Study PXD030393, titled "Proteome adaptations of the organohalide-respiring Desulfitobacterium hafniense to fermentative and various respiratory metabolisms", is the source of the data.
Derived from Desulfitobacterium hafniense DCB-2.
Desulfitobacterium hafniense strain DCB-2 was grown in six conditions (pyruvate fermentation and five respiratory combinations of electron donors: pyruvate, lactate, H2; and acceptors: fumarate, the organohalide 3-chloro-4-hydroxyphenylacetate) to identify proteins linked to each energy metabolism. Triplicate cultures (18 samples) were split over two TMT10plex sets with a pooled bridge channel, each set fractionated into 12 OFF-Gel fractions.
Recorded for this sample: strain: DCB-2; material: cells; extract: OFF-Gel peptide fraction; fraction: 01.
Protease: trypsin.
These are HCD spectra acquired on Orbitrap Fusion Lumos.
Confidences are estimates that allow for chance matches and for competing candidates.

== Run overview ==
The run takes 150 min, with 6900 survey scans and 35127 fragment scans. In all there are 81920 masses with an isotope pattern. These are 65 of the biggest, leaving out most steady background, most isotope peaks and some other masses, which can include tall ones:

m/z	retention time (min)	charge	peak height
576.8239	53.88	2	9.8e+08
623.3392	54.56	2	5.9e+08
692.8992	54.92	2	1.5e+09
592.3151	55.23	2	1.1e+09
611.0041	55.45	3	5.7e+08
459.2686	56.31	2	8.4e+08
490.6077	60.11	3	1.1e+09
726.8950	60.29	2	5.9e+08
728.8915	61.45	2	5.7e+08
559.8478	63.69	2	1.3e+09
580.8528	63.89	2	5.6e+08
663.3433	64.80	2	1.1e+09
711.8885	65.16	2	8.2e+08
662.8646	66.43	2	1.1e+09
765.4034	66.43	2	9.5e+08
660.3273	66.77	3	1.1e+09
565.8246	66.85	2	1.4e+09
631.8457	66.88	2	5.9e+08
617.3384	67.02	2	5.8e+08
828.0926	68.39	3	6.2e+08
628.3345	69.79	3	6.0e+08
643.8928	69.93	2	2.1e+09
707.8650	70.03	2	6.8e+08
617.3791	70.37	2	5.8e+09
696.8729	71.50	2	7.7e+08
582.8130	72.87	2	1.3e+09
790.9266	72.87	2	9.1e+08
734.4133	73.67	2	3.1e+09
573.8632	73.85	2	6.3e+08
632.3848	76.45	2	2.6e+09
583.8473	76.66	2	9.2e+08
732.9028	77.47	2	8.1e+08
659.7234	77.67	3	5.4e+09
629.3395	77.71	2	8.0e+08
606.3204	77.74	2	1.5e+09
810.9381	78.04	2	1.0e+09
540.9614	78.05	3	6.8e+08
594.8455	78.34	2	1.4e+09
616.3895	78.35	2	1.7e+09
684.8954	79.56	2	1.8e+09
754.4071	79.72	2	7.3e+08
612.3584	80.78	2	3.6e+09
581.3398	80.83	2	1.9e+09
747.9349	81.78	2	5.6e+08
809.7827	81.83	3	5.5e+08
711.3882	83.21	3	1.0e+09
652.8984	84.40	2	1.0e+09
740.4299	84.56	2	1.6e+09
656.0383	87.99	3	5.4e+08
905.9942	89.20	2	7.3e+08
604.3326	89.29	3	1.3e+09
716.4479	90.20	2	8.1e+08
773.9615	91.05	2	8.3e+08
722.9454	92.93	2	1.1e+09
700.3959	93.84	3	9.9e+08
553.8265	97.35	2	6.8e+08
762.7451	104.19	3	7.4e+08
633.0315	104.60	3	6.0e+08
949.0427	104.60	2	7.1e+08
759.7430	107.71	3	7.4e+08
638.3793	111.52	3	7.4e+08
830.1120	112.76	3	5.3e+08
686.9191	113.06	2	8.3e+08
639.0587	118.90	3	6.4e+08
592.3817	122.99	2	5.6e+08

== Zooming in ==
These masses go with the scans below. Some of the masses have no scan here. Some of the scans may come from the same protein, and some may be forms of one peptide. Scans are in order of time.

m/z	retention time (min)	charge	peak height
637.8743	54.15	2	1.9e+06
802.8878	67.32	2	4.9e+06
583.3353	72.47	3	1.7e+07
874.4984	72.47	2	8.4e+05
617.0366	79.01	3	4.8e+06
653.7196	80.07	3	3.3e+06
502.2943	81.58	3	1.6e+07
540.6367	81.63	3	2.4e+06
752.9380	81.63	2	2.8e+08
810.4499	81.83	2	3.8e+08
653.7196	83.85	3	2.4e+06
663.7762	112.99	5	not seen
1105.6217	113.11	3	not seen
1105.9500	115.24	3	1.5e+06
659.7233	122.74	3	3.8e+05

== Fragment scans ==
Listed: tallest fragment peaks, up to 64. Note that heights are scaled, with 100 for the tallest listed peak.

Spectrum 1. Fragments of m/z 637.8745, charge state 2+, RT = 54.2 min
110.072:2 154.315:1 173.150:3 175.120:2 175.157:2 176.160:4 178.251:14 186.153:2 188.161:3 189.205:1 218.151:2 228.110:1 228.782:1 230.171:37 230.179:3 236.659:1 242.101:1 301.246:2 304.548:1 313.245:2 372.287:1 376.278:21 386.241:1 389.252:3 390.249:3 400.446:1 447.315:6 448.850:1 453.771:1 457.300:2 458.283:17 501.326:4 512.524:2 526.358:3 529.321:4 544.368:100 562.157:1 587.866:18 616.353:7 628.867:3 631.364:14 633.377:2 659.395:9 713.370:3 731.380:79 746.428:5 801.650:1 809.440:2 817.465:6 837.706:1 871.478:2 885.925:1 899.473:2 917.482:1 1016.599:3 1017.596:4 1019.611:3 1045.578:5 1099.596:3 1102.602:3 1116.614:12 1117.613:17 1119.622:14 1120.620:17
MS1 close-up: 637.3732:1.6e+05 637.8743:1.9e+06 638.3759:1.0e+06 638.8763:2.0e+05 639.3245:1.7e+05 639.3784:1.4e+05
Annotated peaks:
intact tag: 230.171
y1+: 376.278
y2+: 447.315
b1+: 458.283
a2+: 501.326
y3-H2O+: 526.358
b2+: 529.321
y3+: 544.368
b3+: 616.353
precursor-H2O++: 628.867
y4+: 659.395
b4-H2O+: 713.370
b4+: 731.380
y5+: 746.428
y6+: 817.465
a6+: 871.478
b6+: 899.473
Peptide: (tmt)-K(succ)ASDPAK(tmt)
Confidence in the match: fairly confident

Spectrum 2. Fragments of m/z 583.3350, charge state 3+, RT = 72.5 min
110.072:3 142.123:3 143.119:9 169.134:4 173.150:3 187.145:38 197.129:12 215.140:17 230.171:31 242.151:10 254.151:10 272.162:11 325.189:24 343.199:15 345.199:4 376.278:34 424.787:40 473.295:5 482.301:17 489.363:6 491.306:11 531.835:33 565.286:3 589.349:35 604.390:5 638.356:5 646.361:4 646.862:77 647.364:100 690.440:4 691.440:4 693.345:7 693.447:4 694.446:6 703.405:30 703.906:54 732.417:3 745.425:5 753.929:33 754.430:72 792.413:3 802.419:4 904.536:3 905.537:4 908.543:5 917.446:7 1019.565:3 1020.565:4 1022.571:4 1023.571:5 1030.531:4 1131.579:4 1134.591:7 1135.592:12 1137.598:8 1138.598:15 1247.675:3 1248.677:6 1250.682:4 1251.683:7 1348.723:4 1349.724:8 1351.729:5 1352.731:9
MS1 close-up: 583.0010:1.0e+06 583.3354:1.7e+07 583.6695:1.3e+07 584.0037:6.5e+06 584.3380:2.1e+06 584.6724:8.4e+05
Annotated peaks:
internal IT-CO: 187.145
internal IT-H2O: 197.129
internal IT: 215.140
intact tag: 230.171
b3+: 242.151
internal GIT-H2O: 254.151
internal GIT: 272.162
b4-H2O+: 325.189
b4+: 343.199
y1+: 376.278
y3++: 424.787
y2-H2O+: 473.295
y4++: 482.301
y2+: 491.306
y5++: 531.835
y6++: 589.349
y7++: 646.862
y7++ isotope: 647.364
y8++: 703.405
y9++: 753.929
Peptide: AGITIDDVDK(tmt)DK(tmt)
Confidence in the match: confident

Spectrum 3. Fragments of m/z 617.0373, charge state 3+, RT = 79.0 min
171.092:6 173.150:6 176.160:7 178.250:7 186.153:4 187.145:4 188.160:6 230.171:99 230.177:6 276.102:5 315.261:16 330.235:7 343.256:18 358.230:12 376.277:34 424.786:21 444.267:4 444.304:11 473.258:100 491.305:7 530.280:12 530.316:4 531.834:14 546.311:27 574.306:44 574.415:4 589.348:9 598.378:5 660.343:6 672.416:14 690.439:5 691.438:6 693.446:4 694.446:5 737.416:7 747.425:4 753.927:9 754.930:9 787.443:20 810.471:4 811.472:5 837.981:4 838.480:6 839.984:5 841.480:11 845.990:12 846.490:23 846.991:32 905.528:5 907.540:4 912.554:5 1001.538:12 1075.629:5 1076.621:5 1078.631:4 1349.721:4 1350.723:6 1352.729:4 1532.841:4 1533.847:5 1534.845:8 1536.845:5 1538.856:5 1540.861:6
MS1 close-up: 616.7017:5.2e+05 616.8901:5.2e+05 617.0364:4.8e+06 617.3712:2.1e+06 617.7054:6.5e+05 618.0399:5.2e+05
Against scan 2, this peptide measures about 101.11 Da heavier. Recurring here: scan 2's y1+, y2+, y3++, y5++, y6++ and y9++. Moved by the same mass: scan 2's b3+ to 343.256 (b1+ here), b4+ to 444.304 (b2+ here).
Annotated peaks:
intact tag: 230.171
a1+: 315.261
b1+: 343.256
y1+: 376.277
y3++: 424.786
b2+: 444.304
y2+: 491.305
y5++: 531.834
y6++: 589.348
b4+: 672.416
b9++: 737.416
y9++: 753.927
b5+: 787.443
b7+: 1001.538
Peptide: (tmt)-ITIDDVDK(tmt)DK(tmt)
Confidence in the match: confident

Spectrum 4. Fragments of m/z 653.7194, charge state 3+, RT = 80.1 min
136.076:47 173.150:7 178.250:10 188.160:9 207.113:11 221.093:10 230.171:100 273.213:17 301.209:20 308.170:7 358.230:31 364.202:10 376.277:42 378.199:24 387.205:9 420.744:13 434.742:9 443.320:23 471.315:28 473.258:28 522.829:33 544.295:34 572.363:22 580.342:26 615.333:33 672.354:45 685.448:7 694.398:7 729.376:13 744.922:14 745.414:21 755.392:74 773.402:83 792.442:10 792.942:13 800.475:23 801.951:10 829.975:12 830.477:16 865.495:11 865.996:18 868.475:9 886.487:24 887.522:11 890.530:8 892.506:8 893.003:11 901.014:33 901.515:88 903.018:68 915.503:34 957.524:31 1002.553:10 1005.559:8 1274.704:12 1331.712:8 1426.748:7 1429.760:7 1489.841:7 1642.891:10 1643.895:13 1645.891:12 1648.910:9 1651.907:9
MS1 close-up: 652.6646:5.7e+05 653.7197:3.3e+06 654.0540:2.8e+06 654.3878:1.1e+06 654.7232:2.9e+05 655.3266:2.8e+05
Annotated peaks:
intact tag: 230.171
a1+: 273.213
b1+: 301.209
b2+: 358.230
y1+: 376.277
a3+: 443.320
b3+: 471.315
y5++: 522.829
b4+: 572.363
y6++: 580.342
b5+: 685.448
y8++: 694.398
y9++: 744.922
b11++: 792.442
b11++ isotope: 792.942
b6+: 800.475
y11++: 829.975
y11++ isotope: 830.477
b7+: 915.503
y7+: 1274.704
Peptide: (tmt)-AGITIDDVDK(tmt)D(-h2o)K(tmt)
Confidence in the match: tentative
Competing matches: (tmt)-AGITIDDVD(-h2o)K(tmt)DK(tmt) [tentative]
The peaks do not settle the modification site.

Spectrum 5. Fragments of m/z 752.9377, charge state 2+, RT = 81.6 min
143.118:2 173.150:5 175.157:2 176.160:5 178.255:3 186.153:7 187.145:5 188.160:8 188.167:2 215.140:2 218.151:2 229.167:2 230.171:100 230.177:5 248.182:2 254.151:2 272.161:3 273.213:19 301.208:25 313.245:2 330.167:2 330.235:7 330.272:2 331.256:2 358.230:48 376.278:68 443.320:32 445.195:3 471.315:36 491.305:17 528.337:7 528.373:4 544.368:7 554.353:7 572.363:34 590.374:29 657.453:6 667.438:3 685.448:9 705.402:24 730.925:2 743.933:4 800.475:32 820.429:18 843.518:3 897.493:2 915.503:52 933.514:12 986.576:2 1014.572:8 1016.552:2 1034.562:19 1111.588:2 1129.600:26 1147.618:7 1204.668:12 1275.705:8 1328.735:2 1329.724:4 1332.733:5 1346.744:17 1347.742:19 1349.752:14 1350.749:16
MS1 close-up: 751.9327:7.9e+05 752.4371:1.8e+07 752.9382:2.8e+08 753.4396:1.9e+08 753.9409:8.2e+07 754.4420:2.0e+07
Annotated peaks:
internal IT-CO: 187.145
internal IT: 215.140
intact tag: 230.171
internal GIT-H2O: 254.151
internal GIT: 272.161
a1+: 273.213
b1+: 301.208
internal TID: 330.167
a2+: 330.235
b2+: 358.230
y1+: 376.278
a3+: 443.320
internal TIDD: 445.195
b3+: 471.315
y2+: 491.305
a4+: 544.368
b4-H2O+: 554.353
b4+: 572.363
y3+: 590.374
a5+: 657.453
b5-H2O+: 667.438
b5+: 685.448
y4+: 705.402
precursor-H2O++: 743.933
b6+: 800.475
y5+: 820.429
b7-H2O+: 897.493
b7+: 915.503
y6+: 933.514
a8+: 986.576
b8+: 1014.572
y7-H2O+: 1016.552
y7+: 1034.562
b9-H2O+: 1111.588
b9+: 1129.600
y9+: 1204.668
Peptide: (tmt)-AGITIDDVDK(tmt)
Confidence in the match: confident

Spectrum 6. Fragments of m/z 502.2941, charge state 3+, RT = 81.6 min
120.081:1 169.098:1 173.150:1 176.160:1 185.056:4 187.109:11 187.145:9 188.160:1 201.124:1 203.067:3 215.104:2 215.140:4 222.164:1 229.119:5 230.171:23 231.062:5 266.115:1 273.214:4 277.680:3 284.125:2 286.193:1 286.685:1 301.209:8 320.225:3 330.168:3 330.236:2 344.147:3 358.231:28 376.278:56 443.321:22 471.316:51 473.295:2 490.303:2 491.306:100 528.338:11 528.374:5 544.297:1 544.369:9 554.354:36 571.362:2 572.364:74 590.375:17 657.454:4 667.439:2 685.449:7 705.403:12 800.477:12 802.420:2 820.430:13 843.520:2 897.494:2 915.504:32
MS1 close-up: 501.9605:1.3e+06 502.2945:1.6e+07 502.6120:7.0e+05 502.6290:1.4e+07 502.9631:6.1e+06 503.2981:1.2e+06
The same neutral mass as scan 5, in a different charge state and at about the same time. The peaks in common include scan 5's b5+, b6+, b7+, y1+, y2+, y3+, y4+ and y5+.
Annotated peaks:
internal DV-CO: 187.109
internal IT-CO: 187.145
internal ID-CO: 201.124
internal DD-CO: 203.067
internal DV: 215.104
internal IT: 215.140
internal ID: 229.119
intact tag: 230.171
internal DD: 231.062
a1+: 273.214
y3-H2O++: 286.685
b1+: 301.209
internal TID: 330.168
a2+: 330.236
internal IDD: 344.147
b2+: 358.231
y1+: 376.278
a3+: 443.321
b3+: 471.316
y2-H2O+: 473.295
y2+: 491.306
a4+: 544.369
b4-H2O+: 554.354
b4+: 572.364
y3+: 590.375
a5+: 657.454
b5-H2O+: 667.439
b5+: 685.449
y4+: 705.403
b6+: 800.477
y5-H2O+: 802.420
y5+: 820.430
b7-H2O+: 897.494
b7+: 915.504
Peptide: (tmt)-AGITIDDVDK(tmt)
Confidence in the match: confident

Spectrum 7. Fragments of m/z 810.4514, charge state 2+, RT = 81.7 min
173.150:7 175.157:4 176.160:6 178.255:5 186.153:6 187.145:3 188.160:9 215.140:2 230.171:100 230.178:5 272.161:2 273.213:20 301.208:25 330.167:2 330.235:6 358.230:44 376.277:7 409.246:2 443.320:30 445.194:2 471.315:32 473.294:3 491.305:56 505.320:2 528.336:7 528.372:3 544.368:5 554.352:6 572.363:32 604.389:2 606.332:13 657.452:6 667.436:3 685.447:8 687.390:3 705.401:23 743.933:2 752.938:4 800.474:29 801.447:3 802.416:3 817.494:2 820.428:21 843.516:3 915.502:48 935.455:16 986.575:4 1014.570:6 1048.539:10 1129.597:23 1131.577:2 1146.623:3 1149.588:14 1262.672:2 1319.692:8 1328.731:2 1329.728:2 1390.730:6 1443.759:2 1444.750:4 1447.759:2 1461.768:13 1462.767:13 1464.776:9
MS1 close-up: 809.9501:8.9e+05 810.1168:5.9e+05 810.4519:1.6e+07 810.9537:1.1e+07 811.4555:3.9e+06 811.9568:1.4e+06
Relative to scan 5, this peptide measures about 115.03 Da heavier. Shared peaks include scan 5's b2+, b3+, b4+, b5+, b6+, b7+, b8+ and b9+. Shifted by that mass: scan 5's y1+ to 491.305 (y2+ here), y2+ to 606.332 (y3+ here), y3+ to 705.401 (y4+ here), y4+ to 820.428 (y5+ here), y5+ to 935.455 (y6+ here).
Annotated peaks:
internal IT-CO: 187.145
internal IT: 215.140
intact tag: 230.171
internal GIT: 272.161
a1+: 273.213
b1+: 301.208
internal TID: 330.167
a2+: 330.235
b2+: 358.230
a3+: 443.320
internal TIDD: 445.194
b3+: 471.315
y2-H2O+: 473.294
y2+: 491.305
a4+: 544.368
b4-H2O+: 554.352
b4+: 572.363
y3+: 606.332
a5+: 657.452
b5-H2O+: 667.436
b5+: 685.447
y4-H2O+: 687.390
y4+: 705.401
b10++: 743.933
b6+: 800.474
precursor-H2O++: 801.447
y5-H2O+: 802.416
y5+: 820.428
b7+: 915.502
y6+: 935.455
a8+: 986.575
b8+: 1014.570
y7+: 1048.539
b9+: 1129.597
y8-H2O+: 1131.577
y8+: 1149.588
y9+: 1262.672
y10+: 1319.692
Peptide: (tmt)-AGITIDDVDK(tmt)D
Confidence in the match: confident

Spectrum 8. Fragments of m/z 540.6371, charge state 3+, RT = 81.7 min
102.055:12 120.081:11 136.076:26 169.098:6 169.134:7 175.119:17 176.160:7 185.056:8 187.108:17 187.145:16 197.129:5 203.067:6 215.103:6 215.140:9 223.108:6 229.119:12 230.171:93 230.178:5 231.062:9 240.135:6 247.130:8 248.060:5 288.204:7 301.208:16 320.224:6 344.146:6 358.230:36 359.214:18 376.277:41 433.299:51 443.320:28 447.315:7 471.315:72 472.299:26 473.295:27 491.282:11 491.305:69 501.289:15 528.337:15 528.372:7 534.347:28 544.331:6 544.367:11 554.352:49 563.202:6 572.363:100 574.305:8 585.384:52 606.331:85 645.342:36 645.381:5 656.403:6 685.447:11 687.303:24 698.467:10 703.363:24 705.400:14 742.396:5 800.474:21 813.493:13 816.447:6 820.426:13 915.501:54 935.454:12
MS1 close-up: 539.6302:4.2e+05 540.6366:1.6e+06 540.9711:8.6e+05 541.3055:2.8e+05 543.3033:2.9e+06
Same neutral mass as scan 7, in a different charge state and at about the same time. Recurring here: scan 7's b5+, b6+, b7+, y2+, y3+, y4+, y5+ and y6+.
Annotated peaks:
internal DV-CO: 187.108
internal IT-CO: 187.145
internal IT-H2O: 197.129
internal DD-CO: 203.067
internal DV: 215.103
internal IT: 215.140
internal ID: 229.119
intact tag: 230.171
internal DD: 231.062
b1+: 301.208
internal IDD: 344.146
b2+: 358.230
a3+: 443.320
b3+: 471.315
y2-H2O+: 473.295
y2+: 491.305
a4+: 544.367
b4-H2O+: 554.352
b4+: 572.363
y3+: 606.331
b5+: 685.447
y4+: 705.400
b6+: 800.474
y5+: 820.426
b7+: 915.501
y6+: 935.454
Peptide: (tmt)-AGITIDDVDK(tmt)D
Confidence in the match: confident

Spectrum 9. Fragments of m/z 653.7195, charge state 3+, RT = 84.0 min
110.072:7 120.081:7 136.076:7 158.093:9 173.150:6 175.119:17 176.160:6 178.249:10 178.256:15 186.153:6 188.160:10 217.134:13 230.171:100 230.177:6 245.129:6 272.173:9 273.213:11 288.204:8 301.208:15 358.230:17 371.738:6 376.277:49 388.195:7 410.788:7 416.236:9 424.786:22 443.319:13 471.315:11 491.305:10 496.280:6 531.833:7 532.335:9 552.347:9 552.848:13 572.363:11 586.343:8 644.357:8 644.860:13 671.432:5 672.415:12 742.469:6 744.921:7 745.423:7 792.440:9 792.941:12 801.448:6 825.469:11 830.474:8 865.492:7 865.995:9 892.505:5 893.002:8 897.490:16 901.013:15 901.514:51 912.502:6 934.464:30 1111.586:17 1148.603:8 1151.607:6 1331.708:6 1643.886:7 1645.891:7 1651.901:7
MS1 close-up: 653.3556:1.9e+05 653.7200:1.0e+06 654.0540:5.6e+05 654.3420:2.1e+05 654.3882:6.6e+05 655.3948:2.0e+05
Annotated peaks:
intact tag: 230.171
a1+: 273.213
b1+: 301.208
b2+: 358.230
y1+: 376.277
y3++: 424.786
a3+: 443.319
b3+: 471.315
y2+: 491.305
y5++: 531.833
y5++ isotope: 532.335
b4+: 572.363
y9++: 744.921
y9++ isotope: 745.423
b11++: 792.440
b11++ isotope: 792.941
b7+: 897.490
b9+: 1111.586
Peptide: (tmt)-AGITID(-h2o)DVDK(tmt)DK(tmt)
Confidence in the match: tentative
Competing matches: (tmt)-AGITIDD(-h2o)VDK(tmt)DK(tmt) [tentative]
The peaks do not settle the modification site.

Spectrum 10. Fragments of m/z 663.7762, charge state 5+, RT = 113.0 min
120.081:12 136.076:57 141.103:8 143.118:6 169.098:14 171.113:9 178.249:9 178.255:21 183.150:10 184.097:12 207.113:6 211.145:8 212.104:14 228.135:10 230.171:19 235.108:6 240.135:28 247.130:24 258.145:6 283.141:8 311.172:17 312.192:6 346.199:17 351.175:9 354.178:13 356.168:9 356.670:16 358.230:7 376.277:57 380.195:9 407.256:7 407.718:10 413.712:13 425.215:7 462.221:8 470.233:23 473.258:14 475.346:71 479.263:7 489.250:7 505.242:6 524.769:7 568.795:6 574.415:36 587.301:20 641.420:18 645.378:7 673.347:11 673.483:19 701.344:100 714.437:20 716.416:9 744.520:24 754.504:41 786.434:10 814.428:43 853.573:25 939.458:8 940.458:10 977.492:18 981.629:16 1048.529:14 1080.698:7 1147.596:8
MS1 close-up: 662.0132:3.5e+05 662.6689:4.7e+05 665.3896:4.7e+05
Annotated peaks:
imm(Y): 136.076
internal PA-CO: 141.103
internal AV-CO: 143.118
internal PA: 169.098
internal AV: 171.113
internal PL-CO: 183.150
internal YA-CO: 207.113
internal PL: 211.145
internal NP: 212.104
internal NL: 228.135
intact tag: 230.171
internal YA: 235.108
internal PAA: 240.135
internal VGT: 258.145
internal ANP: 283.141
internal PAAA: 311.172
internal TPL: 312.192
internal ANPA: 354.178
b2+: 358.230
y1+: 376.277
b3+: 473.258
y2+: 475.346
internal NNLY: 505.242
y3+: 574.415
b4+: 587.301
a5+: 673.347
y4+: 673.483
b5+: 701.344
y5+: 744.520
a6+: 786.434
b6+: 814.428
b7+: 977.492
b8+: 1048.529
b9+: 1147.596
Peptide: (tmt)-GADNNLYAVGTPLTSSVANPAAASVAVVVK(tmt)
Confidence in the match: fairly confident

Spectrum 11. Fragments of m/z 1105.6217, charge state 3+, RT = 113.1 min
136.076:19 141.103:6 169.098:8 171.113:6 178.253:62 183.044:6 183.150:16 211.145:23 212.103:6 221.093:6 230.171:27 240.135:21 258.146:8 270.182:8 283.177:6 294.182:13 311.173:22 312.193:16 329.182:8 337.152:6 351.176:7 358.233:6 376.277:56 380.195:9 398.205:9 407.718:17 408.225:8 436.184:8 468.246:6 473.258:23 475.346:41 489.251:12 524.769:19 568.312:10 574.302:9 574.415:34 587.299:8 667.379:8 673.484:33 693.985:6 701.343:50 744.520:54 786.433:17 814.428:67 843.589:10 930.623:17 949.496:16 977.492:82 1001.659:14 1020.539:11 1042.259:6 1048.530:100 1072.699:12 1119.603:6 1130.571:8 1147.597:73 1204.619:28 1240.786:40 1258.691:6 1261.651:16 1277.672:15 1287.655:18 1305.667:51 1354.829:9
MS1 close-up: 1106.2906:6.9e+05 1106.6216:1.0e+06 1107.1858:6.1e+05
Same neutral mass as scan 10, in a different charge state and at about the same time. Recurring here: that scan's b7+, b8+, b9+, y1+, y2+, y3+, y4+ and y5+.
Annotated peaks:
imm(Y): 136.076
internal PA-CO: 141.103
internal PA: 169.098
internal AV: 171.113
internal PL-CO: 183.150
internal PL: 211.145
internal NP: 212.103
intact tag: 230.171
internal PAA: 240.135
internal VGT: 258.146
internal VAV: 270.182
internal TPL-H2O: 294.182
internal PAAA: 311.173
internal TPL: 312.193
internal AVGT: 329.182
b2+: 358.233
y1+: 376.277
internal PAAAS: 398.205
b3+: 473.258
y2+: 475.346
y3+: 574.415
b4+: 587.299
y4+: 673.484
b5+: 701.343
y5+: 744.520
a6+: 786.433
b6+: 814.428
y6+: 843.589
y7+: 930.623
a7+: 949.496
b7+: 977.492
y8+: 1001.659
a8+: 1020.539
b8+: 1048.530
y9+: 1072.699
a9+: 1119.603
b9-NH3+: 1130.571
b9+: 1147.597
b10+: 1204.619
y11+: 1240.786
a11+: 1277.672
b11-H2O+: 1287.655
b11+: 1305.667
y12+: 1354.829
Peptide: (tmt)-GADNNLYAVGTPLTSSVANPAAASVAVVVK(tmt)
Confidence in the match: confident

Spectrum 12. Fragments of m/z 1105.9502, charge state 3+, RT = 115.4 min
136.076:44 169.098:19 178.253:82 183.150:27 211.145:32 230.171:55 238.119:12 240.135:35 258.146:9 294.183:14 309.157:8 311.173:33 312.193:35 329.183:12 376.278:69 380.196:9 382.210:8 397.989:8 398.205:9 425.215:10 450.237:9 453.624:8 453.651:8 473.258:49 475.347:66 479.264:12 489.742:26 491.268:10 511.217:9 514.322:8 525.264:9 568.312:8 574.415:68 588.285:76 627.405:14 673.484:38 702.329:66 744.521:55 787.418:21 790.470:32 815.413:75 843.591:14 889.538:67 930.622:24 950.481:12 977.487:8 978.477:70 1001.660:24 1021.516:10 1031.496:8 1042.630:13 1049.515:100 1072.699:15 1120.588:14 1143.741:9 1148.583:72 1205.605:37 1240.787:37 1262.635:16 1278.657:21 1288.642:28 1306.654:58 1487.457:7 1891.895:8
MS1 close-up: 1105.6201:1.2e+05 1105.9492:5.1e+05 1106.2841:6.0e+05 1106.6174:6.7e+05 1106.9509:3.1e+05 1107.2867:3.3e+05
Compared with scan 10, this peptide measures about 0.98 Da heavier. Shared peaks include scan 10's b3+, y1+, y2+, y3+, y4+ and y5+. Shifted by that mass: that scan's b4+ to 588.285, b5+ to 702.329, b6+ to 815.413, b7+ to 978.477, b8+ to 1049.515.
Annotated peaks:
imm(Y): 136.076
internal PA: 169.098
internal PL-CO: 183.150
internal PL: 211.145
intact tag: 230.171
internal PAA: 240.135
internal VGT: 258.146
internal TPL-H2O: 294.183
internal PAAA: 311.173
internal TPL: 312.193
internal AVGT: 329.183
y1+: 376.278
internal VANP: 382.210
internal PAAAS: 398.205
b3+: 473.258
y2+: 475.347
y3+: 574.415
b4+: 588.285
y4+: 673.484
b5+: 702.329
y5+: 744.521
a6+: 787.418
b6+: 815.413
y6+: 843.591
y7+: 930.622
a7+: 950.481
b7+: 978.477
y8+: 1001.660
a8+: 1021.516
b8-H2O+: 1031.496
b8+: 1049.515
y9+: 1072.699
a9+: 1120.588
y10+: 1143.741
b9+: 1148.583
b10+: 1205.605
y11+: 1240.787
a11+: 1278.657
b11-H2O+: 1288.642
b11+: 1306.654
Peptide: (tmt)-GADN(deam)NLYAVGTPLTSSVANPAAASVAVVVK(tmt)
Confidence in the match: fairly confident

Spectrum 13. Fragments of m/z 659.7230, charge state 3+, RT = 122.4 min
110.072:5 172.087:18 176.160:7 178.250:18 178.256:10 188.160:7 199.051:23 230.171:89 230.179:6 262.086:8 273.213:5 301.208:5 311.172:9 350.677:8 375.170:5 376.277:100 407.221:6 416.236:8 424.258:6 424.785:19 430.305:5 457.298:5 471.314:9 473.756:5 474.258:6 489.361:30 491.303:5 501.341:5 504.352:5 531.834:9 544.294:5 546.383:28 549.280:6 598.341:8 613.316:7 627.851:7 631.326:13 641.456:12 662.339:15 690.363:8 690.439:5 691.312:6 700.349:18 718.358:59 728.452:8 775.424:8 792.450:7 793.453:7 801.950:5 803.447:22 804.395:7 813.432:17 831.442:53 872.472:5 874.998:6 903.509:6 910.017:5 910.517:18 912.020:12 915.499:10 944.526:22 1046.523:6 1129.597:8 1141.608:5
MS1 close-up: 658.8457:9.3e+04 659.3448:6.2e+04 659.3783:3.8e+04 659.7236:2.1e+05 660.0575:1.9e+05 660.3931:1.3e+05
Relative to scan 2, this peptide measures about 229.16 Da heavier. Recurring here: scan 2's y1+, y2+, y3++ and y5++. Moved by the same mass: scan 2's b3+ to 471.314.
Annotated peaks:
intact tag: 230.171
a1+: 273.213
b1+: 301.208
y1+: 376.277
y3++: 424.785
b3+: 471.314
y2+: 491.303
y5++: 531.834
y10-NH3++: 801.950
b7+: 915.499
b9+: 1129.597
Peptide: (tmt)-AGITIDDVDK(tmt)DK(tmt)
Confidence in the match: confident

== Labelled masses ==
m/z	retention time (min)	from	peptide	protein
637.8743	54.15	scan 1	(tmt)-K(succ)ASDPAK(tmt)	Putative cell wall binding repeat 2-containing protein (B8FWI6)
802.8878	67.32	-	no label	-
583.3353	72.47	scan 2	AGITIDDVDK(tmt)DK(tmt)	Putative cell wall binding repeat 2-containing protein (B8FWI6)
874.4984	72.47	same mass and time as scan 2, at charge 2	AGITIDDVDK(tmt)DK(tmt)	Putative cell wall binding repeat 2-containing protein (B8FWI6)
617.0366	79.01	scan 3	(tmt)-ITIDDVDK(tmt)DK(tmt)	Putative cell wall binding repeat 2-containing protein (B8FWI6)
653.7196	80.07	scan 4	(tmt)-AGITIDDVDK(tmt)D(-h2o)K(tmt) (site uncertain)	Putative cell wall binding repeat 2-containing protein (B8FWI6)
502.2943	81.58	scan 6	(tmt)-AGITIDDVDK(tmt)	Putative cell wall binding repeat 2-containing protein (B8FWI6)
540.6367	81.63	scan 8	(tmt)-AGITIDDVDK(tmt)D	Putative cell wall binding repeat 2-containing protein (B8FWI6)
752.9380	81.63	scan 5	(tmt)-AGITIDDVDK(tmt)	Putative cell wall binding repeat 2-containing protein (B8FWI6)
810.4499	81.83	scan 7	(tmt)-AGITIDDVDK(tmt)D	Putative cell wall binding repeat 2-containing protein (B8FWI6)
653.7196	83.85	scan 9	(tmt)-AGITID(-h2o)DVDK(tmt)DK(tmt) (site uncertain)	Putative cell wall binding repeat 2-containing protein (B8FWI6)
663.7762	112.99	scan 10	(tmt)-GADNNLYAVGTPLTSSVANPAAASVAVVVK(tmt)	Putative cell wall binding repeat 2-containing protein (B8FWI6)
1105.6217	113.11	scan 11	(tmt)-GADNNLYAVGTPLTSSVANPAAASVAVVVK(tmt)	Putative cell wall binding repeat 2-containing protein (B8FWI6)
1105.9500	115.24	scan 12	(tmt)-GADN(deam)NLYAVGTPLTSSVANPAAASVAVVVK(tmt)	Putative cell wall binding repeat 2-containing protein (B8FWI6)
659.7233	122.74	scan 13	(tmt)-AGITIDDVDK(tmt)DK(tmt)	Putative cell wall binding repeat 2-containing protein (B8FWI6)

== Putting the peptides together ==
- Scans 1, 2, 3, 4, 5, 6, 7, 8, 9, 10, 11, 12 and 13: 6 peptides of Putative cell wall binding repeat 2-containing protein (Dhaf_4483, B8FWI6). These scans cover residues 971-977, 990-1019 and 1023-1034 of its 1135 residues.